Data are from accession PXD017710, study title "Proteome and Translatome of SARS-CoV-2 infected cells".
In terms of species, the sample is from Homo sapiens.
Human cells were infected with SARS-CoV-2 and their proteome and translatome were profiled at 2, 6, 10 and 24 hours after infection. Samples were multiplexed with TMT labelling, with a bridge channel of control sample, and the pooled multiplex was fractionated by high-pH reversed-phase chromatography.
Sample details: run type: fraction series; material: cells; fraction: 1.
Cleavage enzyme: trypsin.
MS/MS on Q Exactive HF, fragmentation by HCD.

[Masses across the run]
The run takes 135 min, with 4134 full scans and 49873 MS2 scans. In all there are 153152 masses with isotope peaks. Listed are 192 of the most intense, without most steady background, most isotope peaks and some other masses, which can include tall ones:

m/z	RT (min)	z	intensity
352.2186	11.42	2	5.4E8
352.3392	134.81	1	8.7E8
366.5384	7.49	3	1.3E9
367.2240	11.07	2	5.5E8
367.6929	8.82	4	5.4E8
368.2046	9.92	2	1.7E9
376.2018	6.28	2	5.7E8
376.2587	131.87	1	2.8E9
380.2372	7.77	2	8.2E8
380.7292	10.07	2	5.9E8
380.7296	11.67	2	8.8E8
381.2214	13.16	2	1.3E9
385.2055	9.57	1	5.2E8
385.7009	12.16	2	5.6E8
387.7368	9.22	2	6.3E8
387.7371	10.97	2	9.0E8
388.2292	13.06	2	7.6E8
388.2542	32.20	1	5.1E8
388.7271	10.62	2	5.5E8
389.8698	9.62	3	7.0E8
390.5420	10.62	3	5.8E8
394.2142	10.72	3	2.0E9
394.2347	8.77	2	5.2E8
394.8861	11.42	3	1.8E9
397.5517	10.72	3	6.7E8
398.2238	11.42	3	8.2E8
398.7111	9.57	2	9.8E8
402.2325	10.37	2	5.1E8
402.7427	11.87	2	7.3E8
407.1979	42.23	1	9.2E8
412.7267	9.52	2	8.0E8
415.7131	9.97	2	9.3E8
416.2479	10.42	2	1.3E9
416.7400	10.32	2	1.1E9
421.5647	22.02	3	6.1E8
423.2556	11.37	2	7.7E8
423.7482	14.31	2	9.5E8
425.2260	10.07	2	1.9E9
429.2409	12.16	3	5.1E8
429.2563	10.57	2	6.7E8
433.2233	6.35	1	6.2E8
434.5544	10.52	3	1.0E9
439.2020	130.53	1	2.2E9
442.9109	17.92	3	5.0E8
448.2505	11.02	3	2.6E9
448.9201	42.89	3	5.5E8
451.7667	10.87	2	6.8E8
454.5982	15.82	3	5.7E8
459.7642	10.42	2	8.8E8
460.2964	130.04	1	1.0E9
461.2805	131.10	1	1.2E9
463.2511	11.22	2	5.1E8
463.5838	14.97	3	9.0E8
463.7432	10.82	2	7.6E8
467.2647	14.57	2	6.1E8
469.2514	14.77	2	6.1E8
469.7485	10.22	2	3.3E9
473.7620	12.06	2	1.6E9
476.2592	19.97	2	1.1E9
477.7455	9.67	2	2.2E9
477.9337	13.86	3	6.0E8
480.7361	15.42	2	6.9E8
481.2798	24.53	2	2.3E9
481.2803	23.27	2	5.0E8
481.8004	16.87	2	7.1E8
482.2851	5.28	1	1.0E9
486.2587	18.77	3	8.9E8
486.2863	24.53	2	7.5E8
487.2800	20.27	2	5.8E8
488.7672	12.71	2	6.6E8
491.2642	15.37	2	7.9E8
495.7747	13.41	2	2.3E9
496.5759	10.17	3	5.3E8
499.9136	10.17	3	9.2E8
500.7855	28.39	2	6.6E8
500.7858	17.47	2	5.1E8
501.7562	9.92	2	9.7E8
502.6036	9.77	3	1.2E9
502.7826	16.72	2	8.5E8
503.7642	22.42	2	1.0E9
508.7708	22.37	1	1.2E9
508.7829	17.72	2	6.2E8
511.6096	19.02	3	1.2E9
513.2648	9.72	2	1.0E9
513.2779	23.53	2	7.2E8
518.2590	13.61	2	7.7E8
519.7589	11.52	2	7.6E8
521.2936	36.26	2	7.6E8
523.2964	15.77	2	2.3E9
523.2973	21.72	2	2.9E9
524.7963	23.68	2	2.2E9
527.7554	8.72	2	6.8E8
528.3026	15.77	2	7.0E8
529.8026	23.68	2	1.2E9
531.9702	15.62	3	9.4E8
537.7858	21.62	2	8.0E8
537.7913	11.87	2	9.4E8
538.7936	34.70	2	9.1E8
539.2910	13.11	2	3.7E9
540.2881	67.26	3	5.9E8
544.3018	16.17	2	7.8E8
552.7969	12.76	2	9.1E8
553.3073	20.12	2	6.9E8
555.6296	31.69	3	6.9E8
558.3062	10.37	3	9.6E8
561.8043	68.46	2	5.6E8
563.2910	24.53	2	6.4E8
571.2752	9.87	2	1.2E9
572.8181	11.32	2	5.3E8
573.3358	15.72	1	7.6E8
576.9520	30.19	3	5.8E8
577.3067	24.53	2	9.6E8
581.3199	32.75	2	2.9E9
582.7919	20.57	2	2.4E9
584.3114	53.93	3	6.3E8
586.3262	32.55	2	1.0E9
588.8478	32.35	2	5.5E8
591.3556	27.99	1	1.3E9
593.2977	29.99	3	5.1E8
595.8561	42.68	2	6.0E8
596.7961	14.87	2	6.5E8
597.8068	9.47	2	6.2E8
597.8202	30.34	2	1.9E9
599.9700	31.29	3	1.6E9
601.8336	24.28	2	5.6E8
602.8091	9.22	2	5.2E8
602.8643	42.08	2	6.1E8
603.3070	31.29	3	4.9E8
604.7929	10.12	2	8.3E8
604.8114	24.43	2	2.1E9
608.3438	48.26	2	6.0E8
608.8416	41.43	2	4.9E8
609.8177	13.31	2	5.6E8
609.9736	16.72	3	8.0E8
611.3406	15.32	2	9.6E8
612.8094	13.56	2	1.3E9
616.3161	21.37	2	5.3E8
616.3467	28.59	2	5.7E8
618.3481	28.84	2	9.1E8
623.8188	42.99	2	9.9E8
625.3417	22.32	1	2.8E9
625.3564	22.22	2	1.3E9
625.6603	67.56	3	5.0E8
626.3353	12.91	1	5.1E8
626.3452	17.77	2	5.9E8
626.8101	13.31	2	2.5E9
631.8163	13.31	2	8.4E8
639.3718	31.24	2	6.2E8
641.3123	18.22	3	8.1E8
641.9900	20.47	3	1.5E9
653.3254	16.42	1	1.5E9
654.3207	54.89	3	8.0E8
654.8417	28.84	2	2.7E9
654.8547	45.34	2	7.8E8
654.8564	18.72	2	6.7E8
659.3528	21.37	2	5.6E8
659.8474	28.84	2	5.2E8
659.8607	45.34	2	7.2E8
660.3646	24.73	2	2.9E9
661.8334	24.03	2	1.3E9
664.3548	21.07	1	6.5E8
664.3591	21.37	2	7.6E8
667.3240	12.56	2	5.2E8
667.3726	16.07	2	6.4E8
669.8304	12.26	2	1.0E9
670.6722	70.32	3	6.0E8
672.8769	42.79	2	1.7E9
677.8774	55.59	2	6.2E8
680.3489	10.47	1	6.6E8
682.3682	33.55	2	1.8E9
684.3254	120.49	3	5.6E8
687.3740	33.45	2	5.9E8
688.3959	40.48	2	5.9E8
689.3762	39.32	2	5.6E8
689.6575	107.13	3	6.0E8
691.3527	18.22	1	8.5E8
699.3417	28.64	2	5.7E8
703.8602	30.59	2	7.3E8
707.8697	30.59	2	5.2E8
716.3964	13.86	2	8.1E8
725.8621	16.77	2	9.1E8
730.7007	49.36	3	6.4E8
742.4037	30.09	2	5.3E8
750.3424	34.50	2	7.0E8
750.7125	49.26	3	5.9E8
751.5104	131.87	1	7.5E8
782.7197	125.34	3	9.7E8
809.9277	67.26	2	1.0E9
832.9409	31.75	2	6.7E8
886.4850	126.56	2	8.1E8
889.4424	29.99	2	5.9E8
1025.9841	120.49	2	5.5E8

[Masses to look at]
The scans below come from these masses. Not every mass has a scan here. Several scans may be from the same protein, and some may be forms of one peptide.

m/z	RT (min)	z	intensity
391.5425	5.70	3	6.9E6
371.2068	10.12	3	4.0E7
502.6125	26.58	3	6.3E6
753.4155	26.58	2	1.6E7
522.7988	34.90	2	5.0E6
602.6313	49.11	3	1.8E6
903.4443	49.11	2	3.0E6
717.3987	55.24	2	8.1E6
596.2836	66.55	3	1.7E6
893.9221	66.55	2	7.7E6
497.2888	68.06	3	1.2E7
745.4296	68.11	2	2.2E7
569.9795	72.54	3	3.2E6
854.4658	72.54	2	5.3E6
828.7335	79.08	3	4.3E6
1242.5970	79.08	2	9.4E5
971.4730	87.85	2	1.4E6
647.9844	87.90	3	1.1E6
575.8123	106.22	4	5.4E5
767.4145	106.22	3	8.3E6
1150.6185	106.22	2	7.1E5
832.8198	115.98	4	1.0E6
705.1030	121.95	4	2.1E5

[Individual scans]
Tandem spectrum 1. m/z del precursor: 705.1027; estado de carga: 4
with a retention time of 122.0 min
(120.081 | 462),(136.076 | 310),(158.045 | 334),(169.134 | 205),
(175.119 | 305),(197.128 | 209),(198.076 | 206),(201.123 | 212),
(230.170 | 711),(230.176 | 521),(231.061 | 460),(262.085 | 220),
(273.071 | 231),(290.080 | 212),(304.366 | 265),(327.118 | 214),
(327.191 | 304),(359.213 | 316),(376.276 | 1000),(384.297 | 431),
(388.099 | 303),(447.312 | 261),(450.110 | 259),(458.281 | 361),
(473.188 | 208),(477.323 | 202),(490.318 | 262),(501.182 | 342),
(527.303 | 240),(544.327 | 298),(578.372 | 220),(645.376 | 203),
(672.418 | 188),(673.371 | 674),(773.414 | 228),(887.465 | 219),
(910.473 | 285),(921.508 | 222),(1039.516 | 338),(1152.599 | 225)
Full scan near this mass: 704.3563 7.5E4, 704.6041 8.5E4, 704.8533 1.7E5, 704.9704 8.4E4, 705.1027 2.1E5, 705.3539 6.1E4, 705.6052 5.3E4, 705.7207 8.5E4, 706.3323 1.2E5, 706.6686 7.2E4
Peptide candidates:
1) (+229.16)-EVSQVDTIC(+57.02)EC(+57.02)LLEHEEQVLR at M+2: 0.90
Protein: Nuclear pore complex protein Nup133 (NUP133, Q8WUM0)
Annotated peaks: 230.17 cleaved tag, 673.37 b4, 458.28 b2, 1039.52 y8, 359.21 b1, 175.12 y1, 910.47 y7, 450.11 internal C(+57.02)EC(+57.02), 527.30 b3-H2O, 773.41 y6, 1152.60 y9, 887.47 b6, 645.38 a4

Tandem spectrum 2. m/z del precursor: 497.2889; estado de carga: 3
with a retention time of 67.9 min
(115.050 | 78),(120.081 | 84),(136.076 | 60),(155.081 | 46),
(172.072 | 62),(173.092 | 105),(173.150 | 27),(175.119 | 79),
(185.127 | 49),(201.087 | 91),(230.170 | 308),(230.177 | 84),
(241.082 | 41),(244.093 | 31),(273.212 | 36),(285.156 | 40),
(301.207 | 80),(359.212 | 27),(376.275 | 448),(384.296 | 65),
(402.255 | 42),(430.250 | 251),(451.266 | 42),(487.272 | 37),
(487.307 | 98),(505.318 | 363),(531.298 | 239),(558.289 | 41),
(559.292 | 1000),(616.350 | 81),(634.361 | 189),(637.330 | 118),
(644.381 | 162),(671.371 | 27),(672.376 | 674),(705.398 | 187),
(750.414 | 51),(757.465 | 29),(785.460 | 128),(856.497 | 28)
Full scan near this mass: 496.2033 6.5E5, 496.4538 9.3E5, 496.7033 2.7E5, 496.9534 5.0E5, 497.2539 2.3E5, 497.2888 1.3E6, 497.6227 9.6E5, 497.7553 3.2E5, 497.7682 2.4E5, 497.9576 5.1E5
Peptide candidates:
1) (+229.16)-AEELLAEEK(+229.16): 0.99
Protein: Dynamin-1-like protein (DNM1L, O00429)
Annotated peaks: 559.29 b3, 672.38 b4, 376.28 y1, 505.32 y2, 230.17 cleaved tag, 430.25 b2, 531.30 a3, 634.36 y3, 705.40 y4, 644.38 a4, 785.46 b5, 173.09 internal AE-CO, 487.31 y2-H2O, 201.09 internal AE, 616.35 y3-H2O, 301.21 b1, 185.13 internal LA, 402.26 a2, 273.21 a1, 757.47 a5, 856.50 b6

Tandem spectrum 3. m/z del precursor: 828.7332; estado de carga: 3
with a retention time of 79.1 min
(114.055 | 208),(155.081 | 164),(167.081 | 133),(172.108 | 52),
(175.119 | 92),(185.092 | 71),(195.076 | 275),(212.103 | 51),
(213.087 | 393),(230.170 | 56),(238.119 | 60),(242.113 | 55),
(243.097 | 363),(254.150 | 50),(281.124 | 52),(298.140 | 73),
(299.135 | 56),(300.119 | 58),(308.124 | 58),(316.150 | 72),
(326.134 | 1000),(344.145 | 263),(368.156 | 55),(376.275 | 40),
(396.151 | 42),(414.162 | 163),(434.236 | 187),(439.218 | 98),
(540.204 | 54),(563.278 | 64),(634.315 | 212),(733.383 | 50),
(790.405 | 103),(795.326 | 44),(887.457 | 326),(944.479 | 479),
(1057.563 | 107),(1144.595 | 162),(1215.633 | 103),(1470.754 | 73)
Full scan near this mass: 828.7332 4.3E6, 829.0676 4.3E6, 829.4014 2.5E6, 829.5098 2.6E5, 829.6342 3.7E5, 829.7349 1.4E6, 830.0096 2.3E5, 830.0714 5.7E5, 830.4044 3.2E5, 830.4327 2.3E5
Peptide candidates:
1) (+42.01)-AETLPGSGDSGPGTASLGPGVAETGTR: 0.99
Protein: Scaffold attachment factor B2 (SAFB2, Q14151)
Annotated peaks: 326.13 b3-H2O, 944.48 y10, 243.10 b2, 887.46 y9, 344.15 b3, 634.32 y6, 114.06 b1, 434.24 y4, 155.08 internal PG, 414.16 internal PGSGD, 1144.60 y12, 1057.56 y11, 1215.63 y13, 790.41 y8, 439.22 b4-H2O, 175.12 y1, 1470.75 y16, 316.15 a3, 563.28 y5, 299.14 internal PGSG, 242.11 internal PGS, 212.10 internal GPG, 733.38 y7, 254.15 internal PGV

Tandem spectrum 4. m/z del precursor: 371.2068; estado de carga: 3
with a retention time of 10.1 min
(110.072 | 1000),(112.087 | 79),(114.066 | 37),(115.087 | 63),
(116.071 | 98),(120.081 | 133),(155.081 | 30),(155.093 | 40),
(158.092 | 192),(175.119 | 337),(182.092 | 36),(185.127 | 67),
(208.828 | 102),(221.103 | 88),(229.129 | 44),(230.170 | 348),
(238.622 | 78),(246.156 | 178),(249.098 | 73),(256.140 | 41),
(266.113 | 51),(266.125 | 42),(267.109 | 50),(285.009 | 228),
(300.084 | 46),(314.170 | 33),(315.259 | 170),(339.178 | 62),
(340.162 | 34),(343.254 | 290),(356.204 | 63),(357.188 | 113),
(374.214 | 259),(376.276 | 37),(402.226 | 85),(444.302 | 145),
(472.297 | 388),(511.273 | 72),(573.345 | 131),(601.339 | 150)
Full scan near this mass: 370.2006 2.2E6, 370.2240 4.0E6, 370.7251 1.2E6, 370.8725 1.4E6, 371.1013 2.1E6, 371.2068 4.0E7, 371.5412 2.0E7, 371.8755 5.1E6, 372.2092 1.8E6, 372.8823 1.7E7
Peptide candidates:
1) (+229.16)-LEEHQAR: 0.99
Protein: Scaffold attachment factor B2 (SAFB2, Q14151)
Annotated peaks: 110.07 imm H, 472.30 b2, 230.17 cleaved tag, 175.12 y1, 343.25 b1, 374.21 y3, 158.09 y1-NH3, 246.16 y2, 315.26 a1, 601.34 b3, 444.30 a2, 573.35 a3, 357.19 y3-NH3, 112.09 imm R-NH3, 249.10 internal EH-H2O, 511.27 y4, 356.20 y3-H2O, 267.11 internal EH, 229.13 y2-NH3, 266.13 internal HQ, 256.14 y4(2+)

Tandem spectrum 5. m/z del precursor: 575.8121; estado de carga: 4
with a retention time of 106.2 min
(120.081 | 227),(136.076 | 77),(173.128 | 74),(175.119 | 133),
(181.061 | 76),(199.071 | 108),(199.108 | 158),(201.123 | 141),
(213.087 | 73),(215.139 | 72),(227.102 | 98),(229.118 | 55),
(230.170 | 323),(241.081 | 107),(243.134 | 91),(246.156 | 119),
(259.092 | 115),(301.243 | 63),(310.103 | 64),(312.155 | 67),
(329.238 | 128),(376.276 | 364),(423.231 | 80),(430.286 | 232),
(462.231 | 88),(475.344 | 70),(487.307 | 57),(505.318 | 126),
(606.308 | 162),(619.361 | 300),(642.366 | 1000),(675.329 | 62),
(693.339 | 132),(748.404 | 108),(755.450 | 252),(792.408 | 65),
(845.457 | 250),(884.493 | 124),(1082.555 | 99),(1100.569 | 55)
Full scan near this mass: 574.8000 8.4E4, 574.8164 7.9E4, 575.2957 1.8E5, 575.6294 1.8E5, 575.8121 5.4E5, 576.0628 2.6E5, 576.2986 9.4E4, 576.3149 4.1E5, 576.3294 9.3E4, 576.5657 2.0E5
Peptide candidates:
1) (+229.16)-VTPDIEESLLEPENEK(+229.16): 0.99
Protein: Scaffold attachment factor B2 (SAFB2, Q14151)
Annotated peaks: 642.37 b4, 376.28 y1, 230.17 cleaved tag, 619.36 y3, 755.45 b5, 845.46 y5, 430.29 b2, 199.11 internal TP, 201.12 internal SL, 329.24 b1, 505.32 y2, 884.49 b6, 259.09 internal EE, 748.40 y4, 241.08 internal EE-H2O, 1082.56 b8-H2O, 227.10 internal EP, 243.13 internal IE, 423.23 y5(2+), 173.13 internal SL-CO, 213.09 internal PD, 215.14 internal IE-CO, 301.24 a1, 487.31 y2-H2O, 1100.57 b8, 229.12 internal DI

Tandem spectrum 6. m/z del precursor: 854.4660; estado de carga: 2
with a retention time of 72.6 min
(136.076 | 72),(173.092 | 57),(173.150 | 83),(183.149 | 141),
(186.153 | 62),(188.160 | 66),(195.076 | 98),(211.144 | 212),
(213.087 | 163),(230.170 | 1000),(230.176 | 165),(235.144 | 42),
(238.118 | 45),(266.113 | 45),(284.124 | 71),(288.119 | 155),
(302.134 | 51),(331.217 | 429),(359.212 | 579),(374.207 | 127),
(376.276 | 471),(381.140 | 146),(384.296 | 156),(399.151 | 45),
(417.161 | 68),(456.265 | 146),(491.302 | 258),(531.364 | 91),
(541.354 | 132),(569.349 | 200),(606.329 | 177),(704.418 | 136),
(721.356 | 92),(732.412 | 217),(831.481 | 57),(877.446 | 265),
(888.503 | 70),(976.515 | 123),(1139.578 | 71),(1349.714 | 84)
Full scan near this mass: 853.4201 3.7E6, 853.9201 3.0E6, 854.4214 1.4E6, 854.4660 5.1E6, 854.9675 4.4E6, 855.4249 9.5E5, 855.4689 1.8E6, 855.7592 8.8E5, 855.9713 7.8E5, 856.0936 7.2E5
Peptide candidates:
1) (+229.16)-EPLYVGVDDDK(+229.16): 0.99
Protein: ATP-dependent RNA helicase DDX18 (DDX18, Q9NVP1)
Annotated peaks: 230.17 cleaved tag, 359.21 b1, 376.28 y1, 331.22 a1, 877.45 y6, 491.30 y2, 732.41 b4, 211.14 internal PL, 569.35 b3, 606.33 y3, 456.27 b2, 183.15 internal PL-CO, 704.42 a4, 541.35 a3, 374.21 internal PLY, 976.52 y7, 721.36 y4, 1349.71 y10, 136.08 imm Y, 1139.58 y8, 888.50 b6, 831.48 b5

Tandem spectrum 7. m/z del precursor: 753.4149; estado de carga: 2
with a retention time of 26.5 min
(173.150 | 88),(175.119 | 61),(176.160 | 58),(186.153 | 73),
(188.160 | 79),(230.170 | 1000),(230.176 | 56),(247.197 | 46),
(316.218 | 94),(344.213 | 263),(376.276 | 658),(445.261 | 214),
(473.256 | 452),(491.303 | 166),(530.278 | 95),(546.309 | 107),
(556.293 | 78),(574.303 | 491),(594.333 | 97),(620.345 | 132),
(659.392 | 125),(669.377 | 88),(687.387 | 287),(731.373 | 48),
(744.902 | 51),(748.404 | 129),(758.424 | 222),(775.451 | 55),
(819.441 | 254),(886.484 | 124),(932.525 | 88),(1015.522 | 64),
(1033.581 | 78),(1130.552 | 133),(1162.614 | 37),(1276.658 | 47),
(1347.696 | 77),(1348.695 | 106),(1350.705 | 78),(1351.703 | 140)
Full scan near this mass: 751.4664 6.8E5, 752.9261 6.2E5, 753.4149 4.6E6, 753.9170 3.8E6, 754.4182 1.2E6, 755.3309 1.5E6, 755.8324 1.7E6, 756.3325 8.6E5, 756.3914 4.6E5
Peptide candidates:
1) (+229.16)-NETIAQEDK(+229.16): 0.99
Protein: Nuclear pore complex protein Nup133 (NUP133, Q8WUM0)
Annotated peaks: 230.17 cleaved tag, 376.28 y1, 574.30 b3, 473.26 b2, 687.39 b4, 344.21 b1, 819.44 y5, 758.42 b5, 445.26 a2, 491.30 y2, 1130.55 b8, 620.35 y3, 748.40 y4, 659.39 a4, 886.48 b6, 546.31 a3, 316.22 a1, 669.38 b4-H2O, 932.53 y6, 556.29 b3-H2O, 1033.58 y7, 1015.52 b7, 744.90 parent-NH3(2+), 731.37 y4-NH3, 1162.61 y8

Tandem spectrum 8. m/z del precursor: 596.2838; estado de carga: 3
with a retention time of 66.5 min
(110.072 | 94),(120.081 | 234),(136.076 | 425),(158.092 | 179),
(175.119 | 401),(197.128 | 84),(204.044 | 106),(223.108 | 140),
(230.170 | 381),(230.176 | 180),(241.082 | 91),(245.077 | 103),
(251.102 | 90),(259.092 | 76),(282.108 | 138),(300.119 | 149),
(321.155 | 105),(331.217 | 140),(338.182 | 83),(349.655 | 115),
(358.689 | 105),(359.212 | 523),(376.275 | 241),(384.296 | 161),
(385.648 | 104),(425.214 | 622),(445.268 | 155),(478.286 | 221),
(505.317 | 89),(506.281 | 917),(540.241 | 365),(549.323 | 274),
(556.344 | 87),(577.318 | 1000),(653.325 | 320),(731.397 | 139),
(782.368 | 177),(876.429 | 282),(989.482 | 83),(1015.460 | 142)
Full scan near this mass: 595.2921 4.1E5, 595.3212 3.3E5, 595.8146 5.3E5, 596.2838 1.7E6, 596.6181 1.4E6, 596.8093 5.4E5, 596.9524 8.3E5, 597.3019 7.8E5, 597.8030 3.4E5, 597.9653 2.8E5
Peptide candidates:
1) (+229.16)-EFAPSDEELDSYR: 0.99
Protein: Sperm-associated antigen 7 (SPAG7, O75391)
Annotated peaks: 577.32 b3, 506.28 b2, 425.21 y3, 359.21 b1, 136.08 imm Y, 175.12 y1, 230.17 cleaved tag, 540.24 y4, 653.33 y5, 876.43 b6, 549.32 a3, 120.08 imm F, 478.29 a2, 158.09 y1-NH3, 782.37 y6, 300.12 internal PSD, 223.11 internal SY-CO, 331.22 a1, 282.11 internal PSD-H2O, 321.16 y2-NH3, 245.08 internal DE, 241.08 internal EE-H2O, 251.10 internal SY, 338.18 y2, 259.09 internal EE

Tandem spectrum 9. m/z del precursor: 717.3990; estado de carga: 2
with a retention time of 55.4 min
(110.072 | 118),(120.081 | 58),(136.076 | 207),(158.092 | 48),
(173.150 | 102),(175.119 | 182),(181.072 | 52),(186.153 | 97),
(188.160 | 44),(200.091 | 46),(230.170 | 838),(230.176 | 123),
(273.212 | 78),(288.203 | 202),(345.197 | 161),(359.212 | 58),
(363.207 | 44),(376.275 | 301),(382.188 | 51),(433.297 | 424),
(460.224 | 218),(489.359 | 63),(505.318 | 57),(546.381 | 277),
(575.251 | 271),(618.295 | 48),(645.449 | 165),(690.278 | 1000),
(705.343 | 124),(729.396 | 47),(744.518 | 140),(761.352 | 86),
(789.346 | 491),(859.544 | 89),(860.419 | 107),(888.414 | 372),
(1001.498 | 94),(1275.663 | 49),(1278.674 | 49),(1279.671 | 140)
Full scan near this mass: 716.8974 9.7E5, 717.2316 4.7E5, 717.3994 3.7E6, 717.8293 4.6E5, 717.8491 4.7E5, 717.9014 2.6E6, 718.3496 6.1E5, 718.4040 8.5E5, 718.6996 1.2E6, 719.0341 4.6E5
Peptide candidates:
1) (+229.16)-DDDDVVIGK(+229.16): 0.99
Protein: Actin-related protein 2/3 complex subunit 2 (ARPC2, O15144)
Annotated peaks: 690.28 b4, 230.17 cleaved tag, 789.35 b5, 433.30 y2, 888.41 b6, 376.28 y1, 546.38 y3, 575.25 b3, 460.22 b2, 645.45 y4, 345.20 b1, 744.52 y5, 860.42 a6, 1001.50 b7, 859.54 y6, 761.35 a5

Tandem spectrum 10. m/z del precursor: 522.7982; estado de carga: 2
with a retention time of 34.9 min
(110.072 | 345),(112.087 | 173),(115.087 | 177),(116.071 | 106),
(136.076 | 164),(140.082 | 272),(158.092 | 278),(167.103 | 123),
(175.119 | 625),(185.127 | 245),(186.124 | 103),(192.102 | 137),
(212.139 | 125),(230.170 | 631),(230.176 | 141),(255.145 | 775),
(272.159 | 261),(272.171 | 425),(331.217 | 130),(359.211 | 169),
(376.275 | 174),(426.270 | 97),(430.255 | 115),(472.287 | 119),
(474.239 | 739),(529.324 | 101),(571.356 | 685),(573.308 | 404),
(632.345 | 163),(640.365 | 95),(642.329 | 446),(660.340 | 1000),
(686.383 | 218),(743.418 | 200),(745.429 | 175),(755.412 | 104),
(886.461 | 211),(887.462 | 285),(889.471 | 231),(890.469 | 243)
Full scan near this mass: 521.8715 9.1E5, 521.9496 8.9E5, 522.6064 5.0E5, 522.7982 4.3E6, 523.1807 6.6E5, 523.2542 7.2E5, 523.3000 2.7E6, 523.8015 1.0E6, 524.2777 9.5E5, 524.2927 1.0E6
Peptide candidates:
1) (+229.16)-EDVSIPR: 0.99
Protein: Myomegalin (PDE4DIP, Q5VU43)
Annotated peaks: 660.34 b4, 255.15 y2-NH3, 474.24 b2, 571.36 y5, 230.17 cleaved tag, 175.12 y1, 642.33 b4-H2O, 272.17 y2, 573.31 b3, 158.09 y1-NH3, 686.38 y6, 112.09 imm R-NH3, 359.21 b1, 632.35 a4, 331.22 a1, 472.29 y4, 755.41 b5-H2O

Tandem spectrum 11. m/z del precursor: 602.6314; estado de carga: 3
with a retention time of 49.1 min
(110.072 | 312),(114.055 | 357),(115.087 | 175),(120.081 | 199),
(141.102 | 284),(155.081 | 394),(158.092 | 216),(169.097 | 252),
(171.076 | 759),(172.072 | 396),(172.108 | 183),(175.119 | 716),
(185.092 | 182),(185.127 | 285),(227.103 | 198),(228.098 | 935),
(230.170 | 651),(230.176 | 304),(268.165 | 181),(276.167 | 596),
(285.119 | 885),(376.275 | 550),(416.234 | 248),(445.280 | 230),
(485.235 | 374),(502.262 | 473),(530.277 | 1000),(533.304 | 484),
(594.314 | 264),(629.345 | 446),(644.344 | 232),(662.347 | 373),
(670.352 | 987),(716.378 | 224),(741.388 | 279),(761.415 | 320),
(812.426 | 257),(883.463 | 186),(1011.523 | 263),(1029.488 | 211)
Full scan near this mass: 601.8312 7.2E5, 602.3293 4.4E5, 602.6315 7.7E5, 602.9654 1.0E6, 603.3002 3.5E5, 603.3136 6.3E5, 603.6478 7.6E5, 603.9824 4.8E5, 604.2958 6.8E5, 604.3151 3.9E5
Peptide candidates:
1) (+42.01)-AGGGAGDPGLGAAAAPAPETR: 0.99
Protein: Ras-related protein Rab-32 (RAB32, Q13637)
Annotated peaks: 670.35 y6, 228.10 b3, 285.12 b4, 171.08 b2, 175.12 y1, 276.17 y2, 502.26 y4, 172.07 internal GGG, 155.08 internal PG, 485.24 y4-NH3, 114.06 b1, 141.10 internal AP-CO, 741.39 y7, 1011.52 y11, 812.43 y8, 169.10 internal AP, 158.09 y1-NH3, 227.10 internal PE, 883.46 y9, 268.17 internal PGL

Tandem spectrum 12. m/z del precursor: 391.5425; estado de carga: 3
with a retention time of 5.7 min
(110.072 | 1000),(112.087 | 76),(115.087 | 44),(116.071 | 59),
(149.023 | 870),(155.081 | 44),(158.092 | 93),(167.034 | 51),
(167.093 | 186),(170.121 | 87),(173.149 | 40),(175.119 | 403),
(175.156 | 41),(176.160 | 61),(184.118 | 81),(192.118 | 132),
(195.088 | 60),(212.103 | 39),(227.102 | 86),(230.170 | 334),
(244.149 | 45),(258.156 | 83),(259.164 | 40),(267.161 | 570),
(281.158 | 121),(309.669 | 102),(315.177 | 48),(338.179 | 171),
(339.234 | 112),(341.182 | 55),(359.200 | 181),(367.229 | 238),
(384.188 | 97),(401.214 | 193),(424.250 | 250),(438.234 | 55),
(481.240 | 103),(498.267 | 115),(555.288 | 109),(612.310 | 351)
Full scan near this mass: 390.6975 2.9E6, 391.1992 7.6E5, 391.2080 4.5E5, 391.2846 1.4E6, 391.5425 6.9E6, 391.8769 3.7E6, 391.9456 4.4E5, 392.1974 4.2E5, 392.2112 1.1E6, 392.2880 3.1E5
Peptide candidates:
1) (+229.16)-HGHGGPPER: 0.99
Protein: Scaffold attachment factor B2 (SAFB2, Q14151)
Annotated peaks: 110.07 imm H, 175.12 y1, 612.31 y6, 230.17 cleaved tag, 424.25 b2, 367.23 b1, 401.21 y3, 167.09 internal GH-CO, 338.18 b5(2+), 281.16 b3(2+), 498.27 y4, 339.23 a1, 555.29 y5, 481.24 y4-NH3, 309.67 b4(2+), 384.19 y3-NH3, 158.09 y1-NH3, 227.10 internal PE, 184.12 b1(2+), 112.09 imm R-NH3, 195.09 internal GH, 155.08 internal GP, 212.10 internal GGP

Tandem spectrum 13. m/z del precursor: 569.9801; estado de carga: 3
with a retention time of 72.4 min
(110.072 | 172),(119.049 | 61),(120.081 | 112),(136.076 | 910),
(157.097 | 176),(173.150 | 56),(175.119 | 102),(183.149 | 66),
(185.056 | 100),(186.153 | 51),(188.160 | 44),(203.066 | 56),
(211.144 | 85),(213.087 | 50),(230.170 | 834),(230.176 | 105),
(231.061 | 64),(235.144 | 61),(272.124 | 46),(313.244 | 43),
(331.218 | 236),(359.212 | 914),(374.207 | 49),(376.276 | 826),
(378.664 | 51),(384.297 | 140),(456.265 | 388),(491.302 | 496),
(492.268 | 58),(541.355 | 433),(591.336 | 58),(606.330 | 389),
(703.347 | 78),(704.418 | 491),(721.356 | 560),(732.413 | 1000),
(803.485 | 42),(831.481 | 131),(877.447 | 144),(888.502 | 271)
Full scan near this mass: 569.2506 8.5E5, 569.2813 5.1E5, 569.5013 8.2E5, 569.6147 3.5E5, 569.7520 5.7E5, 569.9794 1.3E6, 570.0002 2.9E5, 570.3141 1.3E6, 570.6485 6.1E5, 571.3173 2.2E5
Same neutral mass as scan 6, in a different charge state and at about the same time. The peaks in common include scan 6's b4, b5, b6, y1, y2, y3, y4 and y6.
Peptide candidates:
1) (+229.16)-EPLYVGVDDDK(+229.16): 0.99
Protein: ATP-dependent RNA helicase DDX18 (DDX18, Q9NVP1)
Annotated peaks: 732.41 b4, 359.21 b1, 136.08 imm Y, 230.17 cleaved tag, 376.28 y1, 721.36 y4, 491.30 y2, 704.42 a4, 541.36 a3, 606.33 y3, 456.27 b2, 888.50 b6, 331.22 a1, 157.10 internal VG, 877.45 y6, 831.48 b5, 211.14 internal PL, 703.35 y4-H2O, 183.15 internal PL-CO, 231.06 internal DD, 203.07 internal DD-CO, 374.21 internal PLY, 272.12 internal GVD, 803.49 a5

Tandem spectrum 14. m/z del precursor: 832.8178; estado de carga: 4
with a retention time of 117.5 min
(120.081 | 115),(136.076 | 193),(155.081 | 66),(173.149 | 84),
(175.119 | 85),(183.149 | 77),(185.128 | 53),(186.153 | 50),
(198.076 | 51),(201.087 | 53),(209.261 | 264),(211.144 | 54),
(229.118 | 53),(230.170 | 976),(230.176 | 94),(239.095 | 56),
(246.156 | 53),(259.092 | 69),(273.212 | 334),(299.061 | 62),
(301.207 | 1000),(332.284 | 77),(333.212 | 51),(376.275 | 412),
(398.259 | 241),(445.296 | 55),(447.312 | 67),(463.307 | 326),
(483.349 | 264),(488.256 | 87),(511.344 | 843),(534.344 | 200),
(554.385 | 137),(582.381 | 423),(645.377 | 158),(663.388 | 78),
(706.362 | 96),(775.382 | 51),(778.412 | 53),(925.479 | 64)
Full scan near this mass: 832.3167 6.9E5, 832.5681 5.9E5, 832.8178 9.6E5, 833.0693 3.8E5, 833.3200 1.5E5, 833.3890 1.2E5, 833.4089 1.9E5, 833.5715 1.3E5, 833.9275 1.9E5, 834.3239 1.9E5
Peptide candidates: unidentified

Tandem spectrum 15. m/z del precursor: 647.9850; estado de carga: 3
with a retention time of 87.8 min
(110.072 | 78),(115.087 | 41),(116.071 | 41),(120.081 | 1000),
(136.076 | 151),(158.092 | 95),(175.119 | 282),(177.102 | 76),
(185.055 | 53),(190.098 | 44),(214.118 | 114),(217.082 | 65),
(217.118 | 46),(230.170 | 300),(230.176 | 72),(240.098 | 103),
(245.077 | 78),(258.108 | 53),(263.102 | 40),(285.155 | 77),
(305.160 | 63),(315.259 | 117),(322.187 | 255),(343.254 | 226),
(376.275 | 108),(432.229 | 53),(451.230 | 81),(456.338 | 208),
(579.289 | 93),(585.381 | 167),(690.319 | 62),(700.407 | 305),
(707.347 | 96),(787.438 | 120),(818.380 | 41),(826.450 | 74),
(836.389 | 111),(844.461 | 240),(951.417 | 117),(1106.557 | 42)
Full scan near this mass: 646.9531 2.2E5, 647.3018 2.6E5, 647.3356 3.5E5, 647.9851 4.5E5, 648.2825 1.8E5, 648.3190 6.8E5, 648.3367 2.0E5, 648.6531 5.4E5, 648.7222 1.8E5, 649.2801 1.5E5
Peptide candidates:
1) (+229.16)-ILEDSGFDEQQEFR: 0.99
Protein: TBC1 domain family member 4 (TBC1D4, O60343)
Annotated peaks: 120.08 imm F, 700.41 b4, 230.17 cleaved tag, 175.12 y1, 322.19 y2, 844.46 b6, 343.25 b1, 456.34 b2, 585.38 b3, 787.44 b5, 315.26 a1, 951.42 y7, 836.39 y6, 240.10 internal EQ-H2O, 707.35 y5, 158.09 y1-NH3, 579.29 y4, 451.23 y3, 245.08 internal ED, 826.45 b6-H2O, 217.08 internal ED-CO, 305.16 y2-NH3, 690.32 y5-NH3, 258.11 internal EQ, 1106.56 b8, 818.38 y6-H2O, 263.10 internal FD

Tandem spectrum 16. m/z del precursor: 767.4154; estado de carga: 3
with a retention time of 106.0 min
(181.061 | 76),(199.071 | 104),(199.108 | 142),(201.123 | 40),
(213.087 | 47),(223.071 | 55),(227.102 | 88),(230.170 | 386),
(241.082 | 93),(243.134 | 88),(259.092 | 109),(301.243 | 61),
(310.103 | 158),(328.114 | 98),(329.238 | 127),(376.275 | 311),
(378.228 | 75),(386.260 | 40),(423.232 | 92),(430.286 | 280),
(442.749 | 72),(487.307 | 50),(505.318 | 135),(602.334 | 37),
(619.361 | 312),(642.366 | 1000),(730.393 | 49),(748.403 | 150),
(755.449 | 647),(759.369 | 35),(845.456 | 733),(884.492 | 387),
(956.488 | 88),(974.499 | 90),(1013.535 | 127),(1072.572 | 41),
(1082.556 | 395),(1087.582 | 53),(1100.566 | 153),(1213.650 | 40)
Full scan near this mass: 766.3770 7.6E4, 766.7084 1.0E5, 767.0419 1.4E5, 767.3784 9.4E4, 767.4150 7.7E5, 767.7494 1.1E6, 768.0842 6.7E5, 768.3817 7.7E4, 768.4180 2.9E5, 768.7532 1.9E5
Same neutral mass as scan 5, at another charge and at about the same time. Recurring here: scan 5's b6, b8, y1, y2, y3, y4, y5 and y5(2+).
Peptide candidates:
1) (+229.16)-VTPDIEESLLEPENEK(+229.16): 0.99
Protein: Scaffold attachment factor B2 (SAFB2, Q14151)
Annotated peaks: 642.37 b4, 845.46 y5, 755.45 b5, 1082.56 b8-H2O, 884.49 b6, 230.17 cleaved tag, 619.36 y3, 376.28 y1, 430.29 b2, 1100.57 b8, 748.40 y4, 199.11 internal TP, 505.32 y2, 329.24 b1, 1013.54 b7, 259.09 internal EE, 241.08 internal EE-H2O, 423.23 y5(2+), 974.50 y6, 243.13 internal IE, 227.10 internal EP, 956.49 y6-H2O, 301.24 a1, 1087.58 y7, 487.31 y2-H2O, 730.39 y4-H2O, 213.09 internal PD, 1072.57 a8, 1213.65 b9, 201.12 internal SL, 602.33 y3-NH3

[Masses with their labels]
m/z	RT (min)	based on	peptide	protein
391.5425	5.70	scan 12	(+229.16)-HGHGGPPER	SAFB2
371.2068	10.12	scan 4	(+229.16)-LEEHQAR	SAFB2
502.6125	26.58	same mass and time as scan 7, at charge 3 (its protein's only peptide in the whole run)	(+229.16)-NETIAQEDK(+229.16)	NUP133 (rests on one peptide)
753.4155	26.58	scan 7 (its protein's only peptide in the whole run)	(+229.16)-NETIAQEDK(+229.16)	NUP133 (rests on one peptide)
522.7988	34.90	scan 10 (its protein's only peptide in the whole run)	(+229.16)-EDVSIPR	PDE4DIP (rests on one peptide)
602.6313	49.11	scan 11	(+42.01)-AGGGAGDPGLGAAAAPAPETR	RAB32
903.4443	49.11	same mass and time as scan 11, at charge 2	(+42.01)-AGGGAGDPGLGAAAAPAPETR	RAB32
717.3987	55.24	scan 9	(+229.16)-DDDDVVIGK(+229.16)	ARPC2
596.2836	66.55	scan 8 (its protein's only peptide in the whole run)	(+229.16)-EFAPSDEELDSYR	SPAG7 (rests on one peptide)
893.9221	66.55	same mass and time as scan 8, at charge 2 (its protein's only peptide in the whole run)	(+229.16)-EFAPSDEELDSYR	SPAG7 (rests on one peptide)
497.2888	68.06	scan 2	(+229.16)-AEELLAEEK(+229.16)	DNM1L
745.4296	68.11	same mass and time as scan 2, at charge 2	(+229.16)-AEELLAEEK(+229.16)	DNM1L
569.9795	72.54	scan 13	(+229.16)-EPLYVGVDDDK(+229.16)	DDX18
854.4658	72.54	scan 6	(+229.16)-EPLYVGVDDDK(+229.16)	DDX18
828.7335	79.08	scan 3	(+42.01)-AETLPGSGDSGPGTASLGPGVAETGTR	SAFB2
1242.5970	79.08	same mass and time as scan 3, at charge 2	(+42.01)-AETLPGSGDSGPGTASLGPGVAETGTR	SAFB2
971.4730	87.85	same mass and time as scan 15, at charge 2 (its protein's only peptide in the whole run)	(+229.16)-ILEDSGFDEQQEFR	TBC1D4 (rests on one peptide)
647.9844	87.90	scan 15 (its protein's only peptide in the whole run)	(+229.16)-ILEDSGFDEQQEFR	TBC1D4 (rests on one peptide)
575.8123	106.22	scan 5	(+229.16)-VTPDIEESLLEPENEK(+229.16)	SAFB2
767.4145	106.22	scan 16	(+229.16)-VTPDIEESLLEPENEK(+229.16)	SAFB2
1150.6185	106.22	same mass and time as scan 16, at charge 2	(+229.16)-VTPDIEESLLEPENEK(+229.16)	SAFB2
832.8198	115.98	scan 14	unknown	-
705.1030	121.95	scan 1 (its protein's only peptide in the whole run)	(+229.16)-EVSQVDTIC(+57.02)EC(+57.02)LLEHEEQVLR at M+2	NUP133 (rests on one peptide)

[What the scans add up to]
- Scans 1 and 7: 2 peptides of Nuclear pore complex protein Nup133 (NUP133, Q8WUM0). These scans cover residues 510-518 and 692-712 of its 1156 residues.
- Scans 3, 4, 5, 12 and 16: 4 peptides of Scaffold attachment factor B2 (SAFB2, Q14151). These scans cover residues 2-28, 200-215, 805-813 and 854-860 of its 953 residues.